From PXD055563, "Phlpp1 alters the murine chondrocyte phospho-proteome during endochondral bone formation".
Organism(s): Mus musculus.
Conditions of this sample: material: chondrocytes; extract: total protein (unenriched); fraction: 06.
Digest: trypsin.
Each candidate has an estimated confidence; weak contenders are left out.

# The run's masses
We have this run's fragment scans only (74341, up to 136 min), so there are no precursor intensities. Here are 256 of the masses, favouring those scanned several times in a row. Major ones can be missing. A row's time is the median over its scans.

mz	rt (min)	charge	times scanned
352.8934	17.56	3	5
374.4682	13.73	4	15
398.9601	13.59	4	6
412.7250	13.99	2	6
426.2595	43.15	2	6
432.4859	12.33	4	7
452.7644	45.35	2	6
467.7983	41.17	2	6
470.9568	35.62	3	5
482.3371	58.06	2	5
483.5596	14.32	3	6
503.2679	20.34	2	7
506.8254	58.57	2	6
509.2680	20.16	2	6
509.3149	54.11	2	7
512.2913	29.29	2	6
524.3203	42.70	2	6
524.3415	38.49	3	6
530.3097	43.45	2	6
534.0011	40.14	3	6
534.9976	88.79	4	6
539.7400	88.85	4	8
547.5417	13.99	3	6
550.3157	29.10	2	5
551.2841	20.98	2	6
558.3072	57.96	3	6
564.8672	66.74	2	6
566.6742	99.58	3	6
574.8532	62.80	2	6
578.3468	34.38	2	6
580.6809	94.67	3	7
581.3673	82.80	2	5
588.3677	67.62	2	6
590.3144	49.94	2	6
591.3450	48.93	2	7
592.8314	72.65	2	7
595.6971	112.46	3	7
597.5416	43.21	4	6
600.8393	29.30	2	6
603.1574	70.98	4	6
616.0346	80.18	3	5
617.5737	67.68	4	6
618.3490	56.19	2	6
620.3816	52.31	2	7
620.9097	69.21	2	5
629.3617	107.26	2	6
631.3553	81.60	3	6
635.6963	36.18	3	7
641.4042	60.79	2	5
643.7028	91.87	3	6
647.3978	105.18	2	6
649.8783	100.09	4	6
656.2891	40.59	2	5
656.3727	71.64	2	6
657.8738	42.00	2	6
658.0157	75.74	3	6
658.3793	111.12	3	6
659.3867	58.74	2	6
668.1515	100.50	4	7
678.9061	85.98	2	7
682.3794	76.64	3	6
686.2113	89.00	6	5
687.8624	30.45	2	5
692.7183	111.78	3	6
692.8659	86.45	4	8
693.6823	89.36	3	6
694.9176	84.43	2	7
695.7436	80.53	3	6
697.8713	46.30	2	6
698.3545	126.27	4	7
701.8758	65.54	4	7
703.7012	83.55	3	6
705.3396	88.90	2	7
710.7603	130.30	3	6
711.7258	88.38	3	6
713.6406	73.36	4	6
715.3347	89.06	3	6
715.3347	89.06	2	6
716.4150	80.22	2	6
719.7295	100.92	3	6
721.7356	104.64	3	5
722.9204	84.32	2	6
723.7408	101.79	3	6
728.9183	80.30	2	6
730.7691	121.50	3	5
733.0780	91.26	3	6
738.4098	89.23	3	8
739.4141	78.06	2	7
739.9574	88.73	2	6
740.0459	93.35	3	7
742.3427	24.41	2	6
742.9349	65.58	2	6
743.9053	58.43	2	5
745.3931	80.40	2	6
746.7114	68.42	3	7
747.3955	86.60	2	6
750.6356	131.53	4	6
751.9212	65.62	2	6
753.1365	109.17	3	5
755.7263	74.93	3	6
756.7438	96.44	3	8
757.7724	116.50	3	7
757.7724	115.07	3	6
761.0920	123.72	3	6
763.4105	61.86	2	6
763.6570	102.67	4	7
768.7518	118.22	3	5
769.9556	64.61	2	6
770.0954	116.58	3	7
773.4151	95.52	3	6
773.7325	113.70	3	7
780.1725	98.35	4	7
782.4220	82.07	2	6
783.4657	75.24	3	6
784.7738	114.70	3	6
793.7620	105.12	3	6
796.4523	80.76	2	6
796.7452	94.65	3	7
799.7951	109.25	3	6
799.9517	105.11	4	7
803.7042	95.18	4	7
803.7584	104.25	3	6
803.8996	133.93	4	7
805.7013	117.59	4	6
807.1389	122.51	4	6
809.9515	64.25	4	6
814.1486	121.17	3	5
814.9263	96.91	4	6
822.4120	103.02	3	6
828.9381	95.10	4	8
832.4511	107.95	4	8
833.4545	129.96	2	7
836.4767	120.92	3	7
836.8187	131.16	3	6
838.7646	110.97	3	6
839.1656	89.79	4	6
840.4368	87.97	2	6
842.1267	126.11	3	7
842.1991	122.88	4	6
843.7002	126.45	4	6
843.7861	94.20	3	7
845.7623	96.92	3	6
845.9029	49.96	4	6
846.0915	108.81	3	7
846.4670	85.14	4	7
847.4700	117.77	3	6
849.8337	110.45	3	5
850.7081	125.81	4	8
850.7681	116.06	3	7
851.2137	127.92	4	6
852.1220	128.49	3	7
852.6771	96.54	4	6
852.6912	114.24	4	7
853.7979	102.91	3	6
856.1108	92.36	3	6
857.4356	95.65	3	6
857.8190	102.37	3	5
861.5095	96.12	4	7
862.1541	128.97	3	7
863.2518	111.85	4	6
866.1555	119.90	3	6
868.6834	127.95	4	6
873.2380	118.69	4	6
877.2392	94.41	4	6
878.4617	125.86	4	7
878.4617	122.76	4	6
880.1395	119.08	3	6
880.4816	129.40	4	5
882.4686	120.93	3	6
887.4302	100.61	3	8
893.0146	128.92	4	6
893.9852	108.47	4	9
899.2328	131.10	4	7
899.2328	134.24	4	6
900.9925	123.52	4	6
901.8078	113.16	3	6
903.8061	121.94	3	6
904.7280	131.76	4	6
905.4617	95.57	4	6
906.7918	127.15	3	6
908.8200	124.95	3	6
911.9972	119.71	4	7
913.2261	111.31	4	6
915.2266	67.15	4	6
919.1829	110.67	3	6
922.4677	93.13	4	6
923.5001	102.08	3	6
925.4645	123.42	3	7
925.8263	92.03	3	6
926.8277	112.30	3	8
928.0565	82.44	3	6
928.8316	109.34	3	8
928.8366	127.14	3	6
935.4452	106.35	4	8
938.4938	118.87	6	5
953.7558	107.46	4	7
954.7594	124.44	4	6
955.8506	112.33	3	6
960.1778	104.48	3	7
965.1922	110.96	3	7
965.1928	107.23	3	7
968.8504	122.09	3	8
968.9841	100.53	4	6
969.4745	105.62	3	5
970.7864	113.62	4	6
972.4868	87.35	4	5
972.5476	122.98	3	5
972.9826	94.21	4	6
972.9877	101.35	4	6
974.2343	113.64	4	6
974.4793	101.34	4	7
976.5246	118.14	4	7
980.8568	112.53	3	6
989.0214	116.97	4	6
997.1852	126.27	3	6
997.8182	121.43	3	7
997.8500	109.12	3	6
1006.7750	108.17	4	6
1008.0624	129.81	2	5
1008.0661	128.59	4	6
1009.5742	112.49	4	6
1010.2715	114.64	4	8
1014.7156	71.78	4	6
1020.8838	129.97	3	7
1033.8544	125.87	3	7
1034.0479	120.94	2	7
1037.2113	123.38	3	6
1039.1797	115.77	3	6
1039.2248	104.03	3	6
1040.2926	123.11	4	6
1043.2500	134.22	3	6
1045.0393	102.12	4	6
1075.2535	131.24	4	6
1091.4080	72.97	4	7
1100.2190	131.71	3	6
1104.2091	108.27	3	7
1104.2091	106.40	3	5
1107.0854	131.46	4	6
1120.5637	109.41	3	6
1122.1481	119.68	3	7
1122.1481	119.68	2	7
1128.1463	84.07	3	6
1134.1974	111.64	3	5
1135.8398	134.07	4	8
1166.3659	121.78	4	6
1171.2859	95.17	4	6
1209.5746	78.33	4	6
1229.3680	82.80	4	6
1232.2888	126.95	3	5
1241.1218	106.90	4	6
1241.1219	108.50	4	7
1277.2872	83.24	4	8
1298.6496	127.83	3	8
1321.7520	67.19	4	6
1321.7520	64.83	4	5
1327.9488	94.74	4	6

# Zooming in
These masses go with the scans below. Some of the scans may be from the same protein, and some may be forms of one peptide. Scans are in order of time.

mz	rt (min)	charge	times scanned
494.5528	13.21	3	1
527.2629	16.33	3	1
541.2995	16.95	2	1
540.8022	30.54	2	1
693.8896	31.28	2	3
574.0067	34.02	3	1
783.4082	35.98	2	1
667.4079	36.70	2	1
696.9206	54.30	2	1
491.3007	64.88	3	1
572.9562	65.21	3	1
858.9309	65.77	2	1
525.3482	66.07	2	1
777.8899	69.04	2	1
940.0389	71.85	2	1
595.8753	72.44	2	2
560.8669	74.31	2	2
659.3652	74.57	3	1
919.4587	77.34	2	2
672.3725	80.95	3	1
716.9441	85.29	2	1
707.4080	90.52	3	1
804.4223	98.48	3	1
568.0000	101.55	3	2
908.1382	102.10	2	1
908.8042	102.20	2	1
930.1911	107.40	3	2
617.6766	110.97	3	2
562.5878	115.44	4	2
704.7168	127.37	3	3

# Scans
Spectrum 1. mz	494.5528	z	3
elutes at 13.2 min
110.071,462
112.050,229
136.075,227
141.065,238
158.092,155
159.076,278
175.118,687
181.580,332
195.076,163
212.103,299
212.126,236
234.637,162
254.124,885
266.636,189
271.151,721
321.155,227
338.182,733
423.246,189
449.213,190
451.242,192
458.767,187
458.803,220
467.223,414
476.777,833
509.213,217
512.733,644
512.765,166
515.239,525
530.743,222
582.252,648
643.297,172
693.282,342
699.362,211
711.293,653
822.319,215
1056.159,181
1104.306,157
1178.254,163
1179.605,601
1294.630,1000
Sequence: NRPM(ox)QQEDEYR
Probability: 0.75
Also possible: NRP(ox)MQQEDEYR [0.20]
Localization is not certain.
Identified fragments for the first candidate: 254.12 = b2-NH3, 338.18 = y2, 271.15 = b2, 175.12 = y1, 711.29 = y5, 582.25 = y4, 515.24 = b4, 467.22 = y3, 693.28 = y5-H2O, 321.16 = y2-NH3, 136.08 = imm(Y), 822.32 = y6-NH3, 451.24 = b4-CH4SO, 449.21 = y3-H2O, 643.30 = b5, 158.09 = y1-NH3

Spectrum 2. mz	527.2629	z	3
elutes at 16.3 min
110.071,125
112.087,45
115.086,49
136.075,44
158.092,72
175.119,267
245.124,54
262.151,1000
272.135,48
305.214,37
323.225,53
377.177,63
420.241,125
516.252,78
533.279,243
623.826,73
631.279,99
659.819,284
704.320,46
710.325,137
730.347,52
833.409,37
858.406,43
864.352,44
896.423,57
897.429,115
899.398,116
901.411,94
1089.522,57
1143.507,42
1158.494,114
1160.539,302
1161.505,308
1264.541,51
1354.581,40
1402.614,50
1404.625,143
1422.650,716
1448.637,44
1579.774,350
Sequence: (tmtpro)-DNQGNVDRDSR
Probability: 0.99
Also possible: none
Identified fragments: 262.15 = y2, 1579.77 = p, 1160.54 = y10, 659.82 = b9++, 175.12 = y1, 533.28 = y4, 420.24 = b1, 631.28 = y5-NH3, 901.41 = y8-NH3, 516.25 = y4-NH3, 158.09 = y1-NH3, 377.18 = y3, 245.12 = y2-NH3, 730.35 = y6-NH3, 272.14 = DR internal, 112.09 = imm(R-NH3), 1143.51 = y10-NH3, 833.41 = b5, 305.21 = whole tag

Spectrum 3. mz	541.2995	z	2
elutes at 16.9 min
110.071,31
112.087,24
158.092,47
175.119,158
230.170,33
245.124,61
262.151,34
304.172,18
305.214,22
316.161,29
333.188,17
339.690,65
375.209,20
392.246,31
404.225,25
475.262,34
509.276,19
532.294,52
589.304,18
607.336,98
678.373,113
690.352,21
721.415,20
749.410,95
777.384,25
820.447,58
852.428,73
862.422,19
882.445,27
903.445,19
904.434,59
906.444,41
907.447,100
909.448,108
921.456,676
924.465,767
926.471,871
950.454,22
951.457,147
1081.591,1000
Sequence: (tmtpro)-STNAAASR
Probability: 0.99
Also possible: none
Identified fragments: 1081.59 = p, 175.12 = y1, 678.37 = b4, 607.34 = b3, 749.41 = b5, 245.12 = y2-NH3, 820.45 = b6, 532.29 = p-H2O++, 158.09 = y1-NH3, 475.26 = y5, 262.15 = y2, 392.25 = b1, 316.16 = y3-NH3, 404.23 = y4, 112.09 = imm(R-NH3), 305.21 = whole tag, 690.35 = y7, 721.42 = a5, 589.30 = y6, 333.19 = y3

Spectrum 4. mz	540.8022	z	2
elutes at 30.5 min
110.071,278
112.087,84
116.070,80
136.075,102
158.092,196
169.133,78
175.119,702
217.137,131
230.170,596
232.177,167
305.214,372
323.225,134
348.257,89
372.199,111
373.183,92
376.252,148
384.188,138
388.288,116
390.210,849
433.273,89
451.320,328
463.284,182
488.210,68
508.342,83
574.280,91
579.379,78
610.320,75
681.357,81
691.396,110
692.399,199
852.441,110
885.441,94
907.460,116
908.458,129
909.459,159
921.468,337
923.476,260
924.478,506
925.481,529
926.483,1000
Sequence: (tmtpro)-ASIDQSR
Probability: 0.90
Also possible: none
Identified fragments: 390.21 = y3, 175.12 = y1, 305.21 = whole tag, 158.09 = y1-NH3, 463.28 = b2, 376.25 = b1, 372.20 = y3-H2O, 691.40 = b4, 373.18 = y3-NH3, 348.26 = a1, 112.09 = imm(R-NH3), 488.21 = y4-NH3

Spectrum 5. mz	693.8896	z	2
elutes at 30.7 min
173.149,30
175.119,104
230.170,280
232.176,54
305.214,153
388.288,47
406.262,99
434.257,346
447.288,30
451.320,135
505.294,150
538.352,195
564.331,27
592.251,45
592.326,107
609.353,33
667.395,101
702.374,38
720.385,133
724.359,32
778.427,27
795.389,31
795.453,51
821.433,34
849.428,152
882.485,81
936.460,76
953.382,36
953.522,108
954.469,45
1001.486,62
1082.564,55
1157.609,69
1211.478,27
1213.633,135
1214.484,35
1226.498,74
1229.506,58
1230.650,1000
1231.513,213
Sequence: (tmtpro)-EASQESK(tmtpro)
Probability: 0.99
Also possible: none
Identified fragments: 434.26 = b1, 538.35 = y2, 305.21 = whole tag, 849.43 = b5, 505.29 = b2, 451.32 = y1, 720.39 = b4, 953.52 = y6, 592.33 = b3, 667.40 = y3, 406.26 = a1, 882.49 = y5, 936.46 = b6, 795.45 = y4, 702.37 = b4-H2O, 821.43 = a5, 564.33 = a3, 778.43 = y4-NH3

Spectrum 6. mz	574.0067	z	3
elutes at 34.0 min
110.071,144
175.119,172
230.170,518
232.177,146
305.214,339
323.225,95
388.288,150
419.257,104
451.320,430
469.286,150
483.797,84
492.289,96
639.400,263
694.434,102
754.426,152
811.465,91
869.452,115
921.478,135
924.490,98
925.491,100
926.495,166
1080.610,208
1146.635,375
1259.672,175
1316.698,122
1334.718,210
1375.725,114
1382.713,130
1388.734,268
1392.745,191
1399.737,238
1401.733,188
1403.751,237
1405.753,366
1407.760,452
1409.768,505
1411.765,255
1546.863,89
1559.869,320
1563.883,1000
Sequence: (tmtpro)-NK(tmtpro)DDSTK(tmtpro)
Probability: 0.90
Also possible: none
Identified fragments: 451.32 = y1, 305.21 = whole tag, 639.40 = y3, 754.43 = y4, 869.45 = y5, 419.26 = b1, 483.80 = b3++

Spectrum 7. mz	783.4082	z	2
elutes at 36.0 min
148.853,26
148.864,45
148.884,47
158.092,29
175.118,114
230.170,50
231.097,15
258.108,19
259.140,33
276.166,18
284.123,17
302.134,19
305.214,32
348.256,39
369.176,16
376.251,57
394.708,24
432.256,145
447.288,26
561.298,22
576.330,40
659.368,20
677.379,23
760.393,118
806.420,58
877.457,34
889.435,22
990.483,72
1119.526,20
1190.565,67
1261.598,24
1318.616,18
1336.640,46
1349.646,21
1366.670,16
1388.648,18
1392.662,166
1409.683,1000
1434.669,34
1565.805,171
Sequence: (tmtpro)-AAETEAQEGVTR
Probability: 0.99
Also possible: none
Identified fragments: 1565.81 = p, 432.26 = y4, 760.39 = y7, 175.12 = y1, 990.48 = y9, 1190.57 = y11, 806.42 = b5, 376.25 = b1, 576.33 = b3, 348.26 = a1, 877.46 = b6, 259.14 = y2-NH3, 305.21 = whole tag, 158.09 = y1-NH3, 447.29 = b2, 677.38 = b4, 889.44 = y8, 561.30 = y5, 1119.53 = y10, 659.37 = b4-H2O, 302.13 = AET internal, 276.17 = y2, 284.12 = AET-H2O internal

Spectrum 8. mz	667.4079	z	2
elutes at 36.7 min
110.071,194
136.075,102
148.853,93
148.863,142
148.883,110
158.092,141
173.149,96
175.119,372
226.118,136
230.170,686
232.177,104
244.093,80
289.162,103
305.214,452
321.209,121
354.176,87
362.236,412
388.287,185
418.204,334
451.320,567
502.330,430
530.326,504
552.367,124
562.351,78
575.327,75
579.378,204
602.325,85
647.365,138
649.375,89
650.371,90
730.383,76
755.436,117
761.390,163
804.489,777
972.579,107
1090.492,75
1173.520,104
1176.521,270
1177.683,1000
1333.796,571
Sequence: (tmtpro)-GPAPQQK(tmtpro)
Probability: 0.98
Also possible: none
Identified fragments: 804.49 = y4, 451.32 = y1, 530.33 = b3, 305.21 = whole tag, 502.33 = a3, 362.24 = b1, 579.38 = y2, 755.44 = b5, 972.58 = y6, 354.18 = PQQ internal, 562.35 = y2-NH3

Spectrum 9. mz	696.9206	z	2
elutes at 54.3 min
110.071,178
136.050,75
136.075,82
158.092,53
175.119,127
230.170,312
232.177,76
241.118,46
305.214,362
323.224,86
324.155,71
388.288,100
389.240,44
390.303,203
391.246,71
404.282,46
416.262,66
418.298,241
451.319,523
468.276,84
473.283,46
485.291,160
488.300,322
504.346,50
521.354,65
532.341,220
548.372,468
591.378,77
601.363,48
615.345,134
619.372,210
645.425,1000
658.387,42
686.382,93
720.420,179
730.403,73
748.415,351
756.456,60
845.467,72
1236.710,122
Sequence: (tmtpro)-LNSEPPK(tmtpro)
Probability: 0.99
Also possible: none
Identified fragments: 645.43 = y3, 451.32 = y1, 548.37 = y2, 305.21 = whole tag, 748.42 = b4, 418.30 = b1, 532.34 = b2, 619.37 = b3, 390.30 = a1, 720.42 = a4, 591.38 = a3, 730.40 = b4-H2O, 845.47 = b5, 324.16 = EPP internal, 756.46 = y4-H2O, 504.35 = a2, 601.36 = b3-H2O

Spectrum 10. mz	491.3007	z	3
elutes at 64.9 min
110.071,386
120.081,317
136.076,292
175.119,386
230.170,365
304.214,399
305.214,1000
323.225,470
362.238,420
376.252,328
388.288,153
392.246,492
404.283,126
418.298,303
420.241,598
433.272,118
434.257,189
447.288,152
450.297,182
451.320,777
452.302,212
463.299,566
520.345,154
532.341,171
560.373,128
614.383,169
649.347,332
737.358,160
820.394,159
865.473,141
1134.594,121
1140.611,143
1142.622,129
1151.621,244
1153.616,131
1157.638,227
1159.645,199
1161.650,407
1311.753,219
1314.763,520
Sequence: (tmtpro)-LNAFDK(tmtpro)R
Probability: 0.90
Also possible: none
Identified fragments: 305.21 = whole tag, 304.21 = y2++, 175.12 = y1, 120.08 = imm(F), 418.30 = b1, 532.34 = b2, 865.47 = b5

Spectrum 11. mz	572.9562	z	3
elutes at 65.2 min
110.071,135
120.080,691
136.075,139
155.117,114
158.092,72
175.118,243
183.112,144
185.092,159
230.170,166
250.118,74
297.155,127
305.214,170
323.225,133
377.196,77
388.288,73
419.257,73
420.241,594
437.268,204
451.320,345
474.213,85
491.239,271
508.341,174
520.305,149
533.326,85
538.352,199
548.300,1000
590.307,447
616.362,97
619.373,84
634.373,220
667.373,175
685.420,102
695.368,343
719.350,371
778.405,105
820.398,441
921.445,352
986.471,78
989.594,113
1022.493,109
Sequence: (tmtpro)-DQFTTTEVNMAR
Probability: 0.99
Also possible: none
Identified fragments: 548.30 = b2, 120.08 = imm(F), 420.24 = b1, 590.31 = y5, 820.40 = y7, 719.35 = y6, 921.45 = y8, 695.37 = b3, 491.24 = y4, 175.12 = y1, 667.37 = a3, 305.21 = whole tag, 520.31 = a2, 1022.49 = y9, 778.41 = b4-H2O, 474.21 = y4-NH3, 377.20 = y3, 158.09 = y1-NH3

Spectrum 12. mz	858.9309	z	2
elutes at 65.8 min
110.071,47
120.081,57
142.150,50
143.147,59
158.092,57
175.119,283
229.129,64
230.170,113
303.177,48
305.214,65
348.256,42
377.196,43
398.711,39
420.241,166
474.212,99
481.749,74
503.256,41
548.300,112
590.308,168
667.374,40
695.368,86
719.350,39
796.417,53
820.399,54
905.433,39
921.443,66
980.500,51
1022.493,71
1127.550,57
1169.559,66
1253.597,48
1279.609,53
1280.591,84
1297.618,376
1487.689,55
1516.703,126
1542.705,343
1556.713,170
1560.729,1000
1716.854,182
Same neutral mass as scan 11, in a different charge state. Shared peaks include that scan's b3, y1, y3, y5, y6, y7, y8 and y9.
Sequence: (tmtpro)-DQFTTTEVNMAR
Probability: 0.99
Also possible: none
Identified fragments: 1297.62 = y11, 175.12 = y1, 1716.85 = p, 590.31 = y5, 420.24 = b1, 548.30 = b2, 474.21 = y4-NH3, 695.37 = b3, 1280.59 = y11-NH3, 1022.49 = y9, 1169.56 = y10, 921.44 = y8, 305.21 = whole tag, 229.13 = y2-NH3, 158.09 = y1-NH3, 1127.55 = b7, 120.08 = imm(F), 820.40 = y7, 796.42 = b4, 1279.61 = y11-H2O, 980.50 = b6-H2O, 377.20 = y3, 667.37 = a3, 719.35 = y6

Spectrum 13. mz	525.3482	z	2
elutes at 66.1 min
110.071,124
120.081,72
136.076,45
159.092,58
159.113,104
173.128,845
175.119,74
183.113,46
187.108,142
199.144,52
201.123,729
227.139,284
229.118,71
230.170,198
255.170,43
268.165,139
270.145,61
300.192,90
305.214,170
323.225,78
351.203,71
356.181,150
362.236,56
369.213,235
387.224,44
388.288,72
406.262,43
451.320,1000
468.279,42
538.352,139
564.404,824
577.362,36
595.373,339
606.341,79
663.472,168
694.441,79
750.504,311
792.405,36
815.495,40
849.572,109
Sequence: TVVSVLK(tmtpro)
Probability: 0.99
Also possible: none
Identified fragments: 451.32 = y1, 173.13 = a2, 564.40 = y2, 201.12 = b2, 750.50 = y4, 369.21 = b4-H2O, 305.21 = whole tag, 663.47 = y3, 187.11 = VS internal, 849.57 = y5, 159.11 = VS-CO internal, 300.19 = b3, 199.14 = VV internal, 183.11 = b2-H2O, 387.22 = b4, 468.28 = b5-H2O

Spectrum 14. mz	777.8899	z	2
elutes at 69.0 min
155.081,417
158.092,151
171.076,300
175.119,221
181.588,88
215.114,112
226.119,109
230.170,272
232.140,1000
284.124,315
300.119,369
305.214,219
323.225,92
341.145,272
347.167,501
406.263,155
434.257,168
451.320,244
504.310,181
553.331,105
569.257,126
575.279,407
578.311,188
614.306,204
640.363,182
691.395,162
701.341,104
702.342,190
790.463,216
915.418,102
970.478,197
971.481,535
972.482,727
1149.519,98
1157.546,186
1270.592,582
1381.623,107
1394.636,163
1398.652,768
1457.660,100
Sequence: (tmtpro)-TFSPQDLDDGR
Probability: 0.99
Also possible: none
Identified fragments: 232.14 = y2, 347.17 = y3, 575.28 = y5, 341.15 = PQD internal, 175.12 = y1, 305.21 = whole tag, 640.36 = b3, 406.26 = b1, 158.09 = y1-NH3, 569.26 = PQDLD internal, 215.11 = y2-NH3, 553.33 = b2, 915.42 = y8, 1149.52 = y10

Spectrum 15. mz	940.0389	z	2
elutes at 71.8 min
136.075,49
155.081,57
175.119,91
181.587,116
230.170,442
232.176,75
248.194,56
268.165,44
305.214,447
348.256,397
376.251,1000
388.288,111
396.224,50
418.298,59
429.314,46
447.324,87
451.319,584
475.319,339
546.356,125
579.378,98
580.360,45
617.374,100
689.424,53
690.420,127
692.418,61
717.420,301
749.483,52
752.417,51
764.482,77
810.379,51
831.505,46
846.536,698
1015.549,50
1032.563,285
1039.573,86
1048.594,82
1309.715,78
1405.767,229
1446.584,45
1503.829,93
Sequence: (tmtpro)-APPPTAGSMAIEK(tmtpro) picked at isotope +1
Probability: 0.99
Also possible: none
Identified fragments: 376.25 = b1, 451.32 = y1, 305.21 = whole tag, 348.26 = a1, 1405.77 = y11, 1039.57 = y7, 764.48 = y4, 580.36 = y2

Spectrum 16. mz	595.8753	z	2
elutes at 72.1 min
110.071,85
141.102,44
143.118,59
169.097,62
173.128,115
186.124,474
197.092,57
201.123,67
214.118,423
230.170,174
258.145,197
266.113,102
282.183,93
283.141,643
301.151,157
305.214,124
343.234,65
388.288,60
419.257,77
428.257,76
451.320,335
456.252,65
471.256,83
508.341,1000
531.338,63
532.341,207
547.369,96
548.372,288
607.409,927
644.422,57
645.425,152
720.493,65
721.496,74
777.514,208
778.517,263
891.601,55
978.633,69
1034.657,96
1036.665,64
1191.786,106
Sequence: NVSIGIVGK(tmtpro)
Probability: 0.99
Also possible: none
Identified fragments: 508.34 = y2, 607.41 = y3, 283.14 = b3-H2O, 186.12 = a2, 214.12 = b2, 451.32 = y1, 777.51 = y5, 258.15 = SIG internal, 301.15 = b3, 305.21 = whole tag, 173.13 = SI-CO internal, 471.26 = b5, 201.12 = SI internal, 720.49 = y4, 197.09 = b2-NH3

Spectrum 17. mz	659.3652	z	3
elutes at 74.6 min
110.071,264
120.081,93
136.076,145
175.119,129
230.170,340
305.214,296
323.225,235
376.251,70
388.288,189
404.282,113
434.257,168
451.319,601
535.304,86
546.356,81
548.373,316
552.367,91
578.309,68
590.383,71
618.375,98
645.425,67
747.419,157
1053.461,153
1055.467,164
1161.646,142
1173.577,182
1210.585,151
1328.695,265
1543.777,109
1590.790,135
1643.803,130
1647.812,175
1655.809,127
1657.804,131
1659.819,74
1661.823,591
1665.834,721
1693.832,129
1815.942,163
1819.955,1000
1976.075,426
Sequence: (tmtpro)-ETLPAEQDLTTK(tmtpro) with a sodium ion in place of a proton (+21.982 Da) (unlocalised)
Probability: 0.90
Also possible: none
Identified fragments: 451.32 = y1, 1976.08 = p, 305.21 = whole tag, 1328.70 = y9, 434.26 = b1, 1210.59 = b8, 552.37 = y2, 535.30 = b2

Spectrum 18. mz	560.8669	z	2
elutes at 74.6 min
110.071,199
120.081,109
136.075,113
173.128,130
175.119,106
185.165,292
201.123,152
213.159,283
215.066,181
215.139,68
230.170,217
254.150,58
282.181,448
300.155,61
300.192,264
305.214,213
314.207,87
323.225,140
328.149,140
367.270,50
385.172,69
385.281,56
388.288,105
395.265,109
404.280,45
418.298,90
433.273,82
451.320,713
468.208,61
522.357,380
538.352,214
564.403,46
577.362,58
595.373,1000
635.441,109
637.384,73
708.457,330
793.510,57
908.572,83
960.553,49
Sequence: LVSLIGSK(tmtpro)
Probability: 0.99
Also possible: none
Identified fragments: 595.37 = y3, 451.32 = y1, 282.18 = b3-H2O, 708.46 = y4, 185.17 = a2, 213.16 = b2, 300.19 = b3, 538.35 = y2, 305.21 = whole tag, 201.12 = SL internal, 173.13 = SL-CO internal, 395.27 = b4-H2O, 314.21 = SLI internal, 908.57 = y6, 577.36 = y3-H2O

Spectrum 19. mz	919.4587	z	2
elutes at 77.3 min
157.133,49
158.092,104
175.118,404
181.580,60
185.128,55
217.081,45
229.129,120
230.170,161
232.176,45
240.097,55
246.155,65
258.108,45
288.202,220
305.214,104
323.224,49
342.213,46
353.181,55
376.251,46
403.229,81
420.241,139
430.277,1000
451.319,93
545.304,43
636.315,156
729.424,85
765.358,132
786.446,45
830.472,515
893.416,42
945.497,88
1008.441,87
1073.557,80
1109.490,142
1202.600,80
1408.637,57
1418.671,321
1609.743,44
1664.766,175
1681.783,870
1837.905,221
Sequence: (tmtpro)-DSEEQDTLADALAR
Probability: 0.99
Also possible: none
Identified fragments: 430.28 = y4, 830.47 = y8, 175.12 = y1, 1418.67 = y13, 1837.91 = p, 636.32 = b3, 1109.49 = b7, 420.24 = b1, 765.36 = b4, 229.13 = y2-NH3, 305.21 = whole tag, 158.09 = y1-NH3, 945.50 = y9, 1008.44 = b6, 729.42 = y7, 1202.60 = y11, 1073.56 = y10, 246.16 = y2, 1408.64 = b10, 185.13 = LA internal, 240.10 = EQ-H2O internal, 157.13 = LA-CO internal, 342.21 = y3-NH3, 258.11 = EQ internal, 217.08 = SE internal, 545.30 = y5, 893.42 = b5

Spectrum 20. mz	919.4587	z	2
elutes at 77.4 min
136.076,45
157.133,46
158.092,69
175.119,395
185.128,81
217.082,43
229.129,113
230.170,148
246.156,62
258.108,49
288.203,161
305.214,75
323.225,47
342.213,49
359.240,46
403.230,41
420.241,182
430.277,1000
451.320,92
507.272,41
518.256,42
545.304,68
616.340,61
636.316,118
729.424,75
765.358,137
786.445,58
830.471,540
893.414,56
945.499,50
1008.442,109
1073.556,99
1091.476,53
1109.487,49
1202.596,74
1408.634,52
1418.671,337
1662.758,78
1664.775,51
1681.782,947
Same precursor as scan 19 and at about the same time. Recurring here: that scan's y4, y5, y7, y8, y9, y10, y11 and y13.
Sequence: (tmtpro)-DSEEQDTLADALAR
Probability: 0.99
Also possible: none
Identified fragments: 430.28 = y4, 830.47 = y8, 175.12 = y1, 1418.67 = y13, 420.24 = b1, 765.36 = b4, 636.32 = b3, 229.13 = y2-NH3, 1008.44 = b6, 1073.56 = y10, 185.13 = LA internal, 305.21 = whole tag, 729.42 = y7, 1202.60 = y11, 158.09 = y1-NH3, 545.30 = y5, 246.16 = y2, 616.34 = y6, 893.41 = b5, 1091.48 = b7-H2O, 1408.63 = b10, 945.50 = y9, 258.11 = EQ internal, 342.21 = y3-NH3, 1109.49 = b7, 359.24 = y3, 157.13 = LA-CO internal, 217.08 = SE internal, 507.27 = b2

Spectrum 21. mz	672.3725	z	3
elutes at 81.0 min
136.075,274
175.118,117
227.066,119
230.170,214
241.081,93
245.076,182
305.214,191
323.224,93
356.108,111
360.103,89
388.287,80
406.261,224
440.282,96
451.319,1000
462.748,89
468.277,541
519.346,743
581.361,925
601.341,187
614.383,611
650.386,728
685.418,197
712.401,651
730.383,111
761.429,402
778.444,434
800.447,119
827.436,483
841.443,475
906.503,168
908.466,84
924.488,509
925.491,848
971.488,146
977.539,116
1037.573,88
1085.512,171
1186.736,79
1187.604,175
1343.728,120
Sequence: (tmtpro)-TLMQQALPPEAQQVR picked at isotope +1
Probability: 0.99
Also possible: none
Identified fragments: 925.49 = y8 13C, 519.35 = b2, 650.39 = b3, 924.49 = y8, 827.44 = y7, 778.44 = b4, 406.26 = b1, 305.21 = whole tag, 601.34 = y5, 906.50 = b5, 175.12 = y1, 977.54 = b6, 730.38 = y6, 462.75 = y8++, 1037.57 = y9

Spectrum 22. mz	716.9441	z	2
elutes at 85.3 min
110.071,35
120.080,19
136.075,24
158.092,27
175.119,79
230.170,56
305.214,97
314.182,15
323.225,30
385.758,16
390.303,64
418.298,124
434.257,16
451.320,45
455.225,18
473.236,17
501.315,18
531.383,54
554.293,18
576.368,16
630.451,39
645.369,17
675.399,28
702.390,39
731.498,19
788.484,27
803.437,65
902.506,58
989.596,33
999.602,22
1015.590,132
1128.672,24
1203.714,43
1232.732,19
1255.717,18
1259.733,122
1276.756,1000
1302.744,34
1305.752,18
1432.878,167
Sequence: (tmtpro)-ILVTGGSGLVGR
Probability: 0.99
Also possible: none
Identified fragments: 1432.88 = p, 1015.59 = y11, 418.30 = b1, 305.21 = whole tag, 175.12 = y1, 803.44 = y9, 390.30 = a1, 902.51 = y10, 531.38 = b2, 630.45 = b3, 702.39 = y8, 989.60 = b8, 158.09 = y1-NH3, 731.50 = b4, 501.32 = y5, 645.37 = y7, 314.18 = y3-NH3

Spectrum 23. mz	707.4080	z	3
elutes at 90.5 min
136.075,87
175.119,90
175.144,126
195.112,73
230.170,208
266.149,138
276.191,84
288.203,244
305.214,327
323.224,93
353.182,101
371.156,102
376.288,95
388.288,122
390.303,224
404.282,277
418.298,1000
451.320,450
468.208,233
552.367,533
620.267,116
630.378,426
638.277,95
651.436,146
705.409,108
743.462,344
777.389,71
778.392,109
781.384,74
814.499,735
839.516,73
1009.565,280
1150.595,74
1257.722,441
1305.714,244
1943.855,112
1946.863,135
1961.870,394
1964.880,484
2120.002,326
Sequence: (tmtpro)-IPDLAPPASDSTVTK(tmtpro)
Probability: 0.99
Also possible: none
Identified fragments: 418.30 = b1, 814.50 = b5, 552.37 = y2, 451.32 = y1, 630.38 = b3, 743.46 = b4, 305.21 = whole tag, 468.21 = PPASD internal, 390.30 = a1, 651.44 = y3, 266.15 = APP internal, 371.16 = PASD internal, 353.18 = PPAS internal, 839.52 = y5, 195.11 = PP internal

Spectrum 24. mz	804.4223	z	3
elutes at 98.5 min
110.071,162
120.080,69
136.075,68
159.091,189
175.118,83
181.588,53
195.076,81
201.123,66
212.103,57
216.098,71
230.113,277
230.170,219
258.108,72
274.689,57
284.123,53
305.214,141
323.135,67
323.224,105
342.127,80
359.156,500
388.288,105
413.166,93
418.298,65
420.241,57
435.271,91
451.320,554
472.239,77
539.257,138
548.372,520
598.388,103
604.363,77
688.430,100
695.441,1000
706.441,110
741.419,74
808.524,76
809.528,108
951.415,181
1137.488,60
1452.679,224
Sequence: NPQAQPGEEWLQVDLGTPK(tmtpro)
Probability: 0.90
Also possible: none
Identified fragments: 451.32 = y1, 548.37 = y2, 159.09 = imm(W), 951.42 = b9, 305.21 = whole tag, 539.26 = b5, 706.44 = y4, 688.43 = y4-H2O, 413.17 = PGEE internal, 195.08 = b2-NH3, 323.14 = b3-NH3, 1137.49 = b10, 274.69 = y2++, 212.10 = b2, 284.12 = PGE internal

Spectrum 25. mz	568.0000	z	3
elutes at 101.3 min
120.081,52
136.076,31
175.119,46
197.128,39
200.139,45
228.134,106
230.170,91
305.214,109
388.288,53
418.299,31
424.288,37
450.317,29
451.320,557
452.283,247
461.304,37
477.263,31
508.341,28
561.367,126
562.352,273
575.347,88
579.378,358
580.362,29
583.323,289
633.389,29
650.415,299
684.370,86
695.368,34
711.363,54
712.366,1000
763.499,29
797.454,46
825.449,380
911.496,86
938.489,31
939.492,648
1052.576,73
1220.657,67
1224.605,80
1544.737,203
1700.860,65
Sequence: (tmtpro)-FMELNLAQK(tmtpro)
Probability: 0.99
Also possible: none
Identified fragments: 712.37 = b3, 939.49 = b5, 451.32 = y1, 825.45 = b4, 579.38 = y2, 650.42 = y3, 583.32 = b2, 562.35 = y2-NH3, 452.28 = b1, 561.37 = y2-H2O, 305.21 = whole tag, 228.13 = LN internal, 911.50 = a5, 684.37 = a3, 1052.58 = b6, 120.08 = imm(F), 797.45 = a4, 200.14 = LN-CO internal, 424.29 = a1, 633.39 = y3-NH3, 763.50 = y4

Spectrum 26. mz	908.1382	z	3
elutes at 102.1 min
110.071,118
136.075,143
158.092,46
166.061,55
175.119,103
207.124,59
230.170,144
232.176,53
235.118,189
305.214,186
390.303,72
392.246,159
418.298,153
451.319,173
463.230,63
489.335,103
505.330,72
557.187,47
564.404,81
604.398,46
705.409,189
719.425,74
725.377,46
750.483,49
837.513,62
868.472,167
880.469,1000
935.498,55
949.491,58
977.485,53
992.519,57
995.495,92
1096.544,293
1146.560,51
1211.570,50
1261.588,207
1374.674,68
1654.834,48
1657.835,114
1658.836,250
Sequence: (tmtpro)-IASEYYDDLPHYNSWIK(tmtpro)
Probability: 0.99
Also possible: none
Identified fragments: 1261.59 = b8, 705.41 = b4, 305.21 = whole tag, 451.32 = y1, 868.47 = b5, 418.30 = b1, 136.08 = imm(Y), 110.07 = imm(H), 489.34 = b2, 564.40 = y2, 390.30 = a1, 1374.67 = b9, 463.23 = DLPH internal, 837.51 = y4, 1146.56 = b7, 750.48 = y3, 557.19 = YYDD internal

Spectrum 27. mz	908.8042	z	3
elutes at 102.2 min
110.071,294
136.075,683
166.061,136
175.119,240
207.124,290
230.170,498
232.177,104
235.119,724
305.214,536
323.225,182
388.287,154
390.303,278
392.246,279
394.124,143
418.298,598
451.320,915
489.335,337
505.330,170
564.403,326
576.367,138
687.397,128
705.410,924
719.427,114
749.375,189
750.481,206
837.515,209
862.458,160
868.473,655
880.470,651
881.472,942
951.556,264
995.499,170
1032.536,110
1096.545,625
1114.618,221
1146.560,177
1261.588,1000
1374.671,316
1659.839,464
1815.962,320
Sequence: (tmtpro)-IASEYYDDLPHYNSWIK(tmtpro) picked at isotope +2
Probability: 0.99
Also possible: none
Identified fragments: 1261.59 = b8, 705.41 = b4, 451.32 = y1, 235.12 = PH internal, 136.08 = imm(Y), 868.47 = b5, 418.30 = b1, 305.21 = whole tag, 489.34 = b2, 564.40 = y2, 1374.67 = b9, 110.07 = imm(H), 207.12 = PH-CO internal, 390.30 = a1, 951.56 = y5, 1114.62 = y6, 837.52 = y4, 750.48 = y3, 1146.56 = b7, 394.12 = YDD internal, 576.37 = b3, 687.40 = b4-H2O

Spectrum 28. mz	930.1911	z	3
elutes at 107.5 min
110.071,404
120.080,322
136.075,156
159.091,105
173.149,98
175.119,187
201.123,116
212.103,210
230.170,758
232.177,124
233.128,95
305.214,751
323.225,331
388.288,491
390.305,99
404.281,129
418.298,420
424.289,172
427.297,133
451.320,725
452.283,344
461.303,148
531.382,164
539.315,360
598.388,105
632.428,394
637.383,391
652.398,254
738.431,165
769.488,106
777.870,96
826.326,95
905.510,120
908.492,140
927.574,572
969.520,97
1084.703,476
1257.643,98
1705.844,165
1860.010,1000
Sequence: (tmtpro)-FSLK(tmtpro)PYTSFEELTGEK(tmtpro)
Probability: 0.99
Also possible: none
Identified fragments: 305.21 = whole tag, 451.32 = y1, 1084.70 = b4, 637.38 = y3, 539.32 = b2, 452.28 = b1, 120.08 = imm(F), 652.40 = b3, 424.29 = a1, 738.43 = y4, 136.08 = imm(Y), 969.52 = b11++

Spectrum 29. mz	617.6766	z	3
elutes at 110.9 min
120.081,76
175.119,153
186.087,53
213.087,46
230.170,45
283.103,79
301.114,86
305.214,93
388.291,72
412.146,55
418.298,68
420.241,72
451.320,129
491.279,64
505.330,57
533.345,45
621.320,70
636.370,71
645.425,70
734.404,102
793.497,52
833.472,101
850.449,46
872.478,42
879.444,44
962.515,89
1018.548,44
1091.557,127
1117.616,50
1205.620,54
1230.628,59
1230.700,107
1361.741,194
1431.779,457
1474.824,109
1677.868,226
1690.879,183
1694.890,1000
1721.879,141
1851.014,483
Sequence: (tmtpro)-DALREEVLMLMAR
Probability: 0.99
Also possible: none
Identified fragments: 1851.01 = p, 1431.78 = y12, 1361.74 = b9, 175.12 = y1, 1091.56 = y9, 1474.82 = b10, 1230.70 = b8, 734.40 = y6, 833.47 = y7, 305.21 = whole tag, 962.52 = y8, 420.24 = b1, 621.32 = y5, 491.28 = b2, 1230.63 = y10-NH3, 1117.62 = b7, 1018.55 = b6, 872.48 = b5-NH3

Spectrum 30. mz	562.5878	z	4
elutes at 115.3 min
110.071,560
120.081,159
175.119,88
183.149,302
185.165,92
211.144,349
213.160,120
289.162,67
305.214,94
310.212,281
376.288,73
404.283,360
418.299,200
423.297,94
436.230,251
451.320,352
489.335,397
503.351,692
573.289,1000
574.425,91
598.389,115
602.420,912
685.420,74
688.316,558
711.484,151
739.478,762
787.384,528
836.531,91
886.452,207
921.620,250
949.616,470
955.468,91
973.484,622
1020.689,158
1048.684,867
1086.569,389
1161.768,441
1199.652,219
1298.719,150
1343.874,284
Sequence: (tmtpro)-VVVHPLVLLSVVDHFNR
Probability: 0.99
Also possible: none
Identified fragments: 573.29 = y4, 602.42 = b3, 1048.68 = b7, 739.48 = b4, 503.35 = b2, 973.48 = y8, 110.07 = imm(H), 688.32 = y5, 787.38 = y6, 949.62 = b6, 1161.77 = b8, 1086.57 = y9, 404.28 = b1, 211.14 = PL internal, 183.15 = PL-CO internal, 1343.87 = b10-H2O, 310.21 = PLV internal, 436.23 = y3, 921.62 = a6, 1199.65 = y10, 886.45 = y7, 120.08 = imm(F), 1020.69 = a7, 711.48 = a4, 1298.72 = y11, 213.16 = LV internal, 423.30 = PLVL internal, 305.21 = whole tag, 185.17 = LV-CO internal, 574.43 = a3, 955.47 = y8-H2O, 836.53 = b5, 175.12 = y1, 376.29 = a1, 289.16 = y2

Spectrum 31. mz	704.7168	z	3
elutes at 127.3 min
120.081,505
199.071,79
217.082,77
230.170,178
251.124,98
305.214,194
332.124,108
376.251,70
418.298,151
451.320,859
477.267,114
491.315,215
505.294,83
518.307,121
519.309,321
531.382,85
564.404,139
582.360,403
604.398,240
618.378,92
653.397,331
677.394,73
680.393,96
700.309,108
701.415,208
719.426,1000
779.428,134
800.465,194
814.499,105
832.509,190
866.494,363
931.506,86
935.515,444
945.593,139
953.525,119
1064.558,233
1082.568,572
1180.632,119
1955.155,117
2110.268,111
Sequence: (tmtpro)-SVLDFSEVMFAMK(tmtpro)
Probability: 0.99
Also possible: none
Identified fragments: 719.43 = b4, 451.32 = y1, 1082.57 = b7, 120.08 = imm(F), 935.52 = b6-H2O, 582.36 = y2, 866.49 = b5, 653.40 = y3, 604.40 = b3, 1064.56 = b7-H2O, 491.32 = b2, 701.42 = b4-H2O, 305.21 = whole tag, 800.47 = y4, 953.53 = b6, 931.51 = y5, 199.07 = SE-H2O internal, 217.08 = SE internal

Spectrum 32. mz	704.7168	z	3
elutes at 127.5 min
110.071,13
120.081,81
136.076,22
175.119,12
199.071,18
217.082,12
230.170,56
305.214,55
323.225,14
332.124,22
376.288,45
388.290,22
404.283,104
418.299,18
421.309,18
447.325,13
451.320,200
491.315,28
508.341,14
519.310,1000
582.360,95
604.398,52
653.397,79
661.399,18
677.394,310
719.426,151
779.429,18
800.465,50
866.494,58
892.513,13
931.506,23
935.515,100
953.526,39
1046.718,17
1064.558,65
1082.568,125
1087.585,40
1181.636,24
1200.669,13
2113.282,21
The same precursor as scan 31 and at about the same time. Shared peaks include that scan's b5, b6, b7, y1, y2, y3, y4 and y5.
Sequence: (tmtpro)-SVLDFSEVMFAMK(tmtpro)
Probability: 0.98
Also possible: none
Identified fragments: 451.32 = y1, 719.43 = b4, 1082.57 = b7, 935.52 = b6-H2O, 582.36 = y2, 120.08 = imm(F), 653.40 = y3, 1064.56 = b7-H2O, 866.49 = b5, 305.21 = whole tag, 604.40 = b3, 800.47 = y4, 953.53 = b6, 491.32 = b2, 1181.64 = b8, 931.51 = y5

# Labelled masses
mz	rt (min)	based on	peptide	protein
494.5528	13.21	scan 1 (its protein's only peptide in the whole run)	NRPM(ox)QQEDEYR (site uncertain)	Atg2b (rests on one peptide)
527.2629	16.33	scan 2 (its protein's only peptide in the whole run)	(tmtpro)-DNQGNVDRDSR	Dock10 (rests on one peptide)
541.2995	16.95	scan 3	(tmtpro)-STNAAASR	Arglu1
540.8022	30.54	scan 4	(tmtpro)-ASIDQSR	Ptgs2
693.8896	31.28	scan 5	(tmtpro)-EASQESK(tmtpro)	Nrp2
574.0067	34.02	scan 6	(tmtpro)-NK(tmtpro)DDSTK(tmtpro)	Vbp1
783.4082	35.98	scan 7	(tmtpro)-AAETEAQEGVTR	Bod1l
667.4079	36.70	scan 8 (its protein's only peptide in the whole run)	(tmtpro)-GPAPQQK(tmtpro)	Ccna2 (rests on one peptide)
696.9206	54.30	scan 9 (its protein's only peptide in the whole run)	(tmtpro)-LNSEPPK(tmtpro)	Lama3 (or a close relative) (rests on one peptide)
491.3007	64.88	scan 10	(tmtpro)-LNAFDK(tmtpro)R	Utp20
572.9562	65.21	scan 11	(tmtpro)-DQFTTTEVNMAR	Vbp1
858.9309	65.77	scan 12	(tmtpro)-DQFTTTEVNMAR	Vbp1
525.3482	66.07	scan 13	TVVSVLK(tmtpro)	Galnt2
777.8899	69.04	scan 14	(tmtpro)-TFSPQDLDDGR	Ptcd3
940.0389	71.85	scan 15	(tmtpro)-APPPTAGSMAIEK(tmtpro) picked at isotope +1	Utp20
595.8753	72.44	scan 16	NVSIGIVGK(tmtpro)	Psma1
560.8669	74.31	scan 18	LVSLIGSK(tmtpro)	Psma1
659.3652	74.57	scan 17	(tmtpro)-ETLPAEQDLTTK(tmtpro) + a sodium ion in place of a proton (+21.982 Da) (site open)	Psma1
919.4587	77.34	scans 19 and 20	(tmtpro)-DSEEQDTLADALAR	Utp20
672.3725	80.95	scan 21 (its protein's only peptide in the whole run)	(tmtpro)-TLMQQALPPEAQQVR picked at isotope +1	Gga1 (rests on one peptide)
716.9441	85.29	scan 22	(tmtpro)-ILVTGGSGLVGR	Gfus
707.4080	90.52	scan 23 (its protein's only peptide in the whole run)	(tmtpro)-IPDLAPPASDSTVTK(tmtpro)	Pkn2 (rests on one peptide)
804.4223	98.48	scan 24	NPQAQPGEEWLQVDLGTPK(tmtpro)	Nrp2
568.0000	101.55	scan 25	(tmtpro)-FMELNLAQK(tmtpro)	Vbp1
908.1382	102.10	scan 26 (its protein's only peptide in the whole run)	(tmtpro)-IASEYYDDLPHYNSWIK(tmtpro)	Degs1 (rests on one peptide)
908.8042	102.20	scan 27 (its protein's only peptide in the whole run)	(tmtpro)-IASEYYDDLPHYNSWIK(tmtpro) picked at isotope +2	Degs1 (rests on one peptide)
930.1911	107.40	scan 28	(tmtpro)-FSLK(tmtpro)PYTSFEELTGEK(tmtpro)	Ptgs2
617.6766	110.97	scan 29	(tmtpro)-DALREEVLMLMAR	Ptcd3
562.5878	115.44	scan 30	(tmtpro)-VVVHPLVLLSVVDHFNR	Psmd7
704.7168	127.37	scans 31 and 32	(tmtpro)-SVLDFSEVMFAMK(tmtpro)	Utp20

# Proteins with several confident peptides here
- Scans 4 and 28: 2 peptides of Prostaglandin G/H synthase 2 (Ptgs2, Q05769). These scans cover residues 436-442 and 456-471 of its 604 residues.
- Scans 5 and 24: 2 peptides of Neuropilin-2 (Nrp2, O35375). These scans cover residues 478-496 and 735-741 of its 931 residues.
- Scans 6, 11, 12 and 25: 3 peptides of Prefoldin subunit 3 (Vbp1, P61759). These scans cover residues 61-69, 166-177 and 187-193 of its 196 residues.
- Scans 10, 15, 19, 20, 31 and 32: 4 peptides of Small subunit processome component 20 homolog (Utp20, Q5XG71). These scans cover residues 401-413, 454-466, 1432-1438 and 2580-2593 of its 2788 residues.
- Scans 14 and 29: 2 peptides of Small ribosomal subunit protein mS39 (Ptcd3, Q14C51). These scans cover residues 404-414 and 525-537 of its 685 residues.
- Scans 16, 17 and 18: 3 peptides of Proteasome subunit alpha type-1 (Psma1, Q9R1P4). These scans cover residues 108-115 and 197-217 of its 263 residues.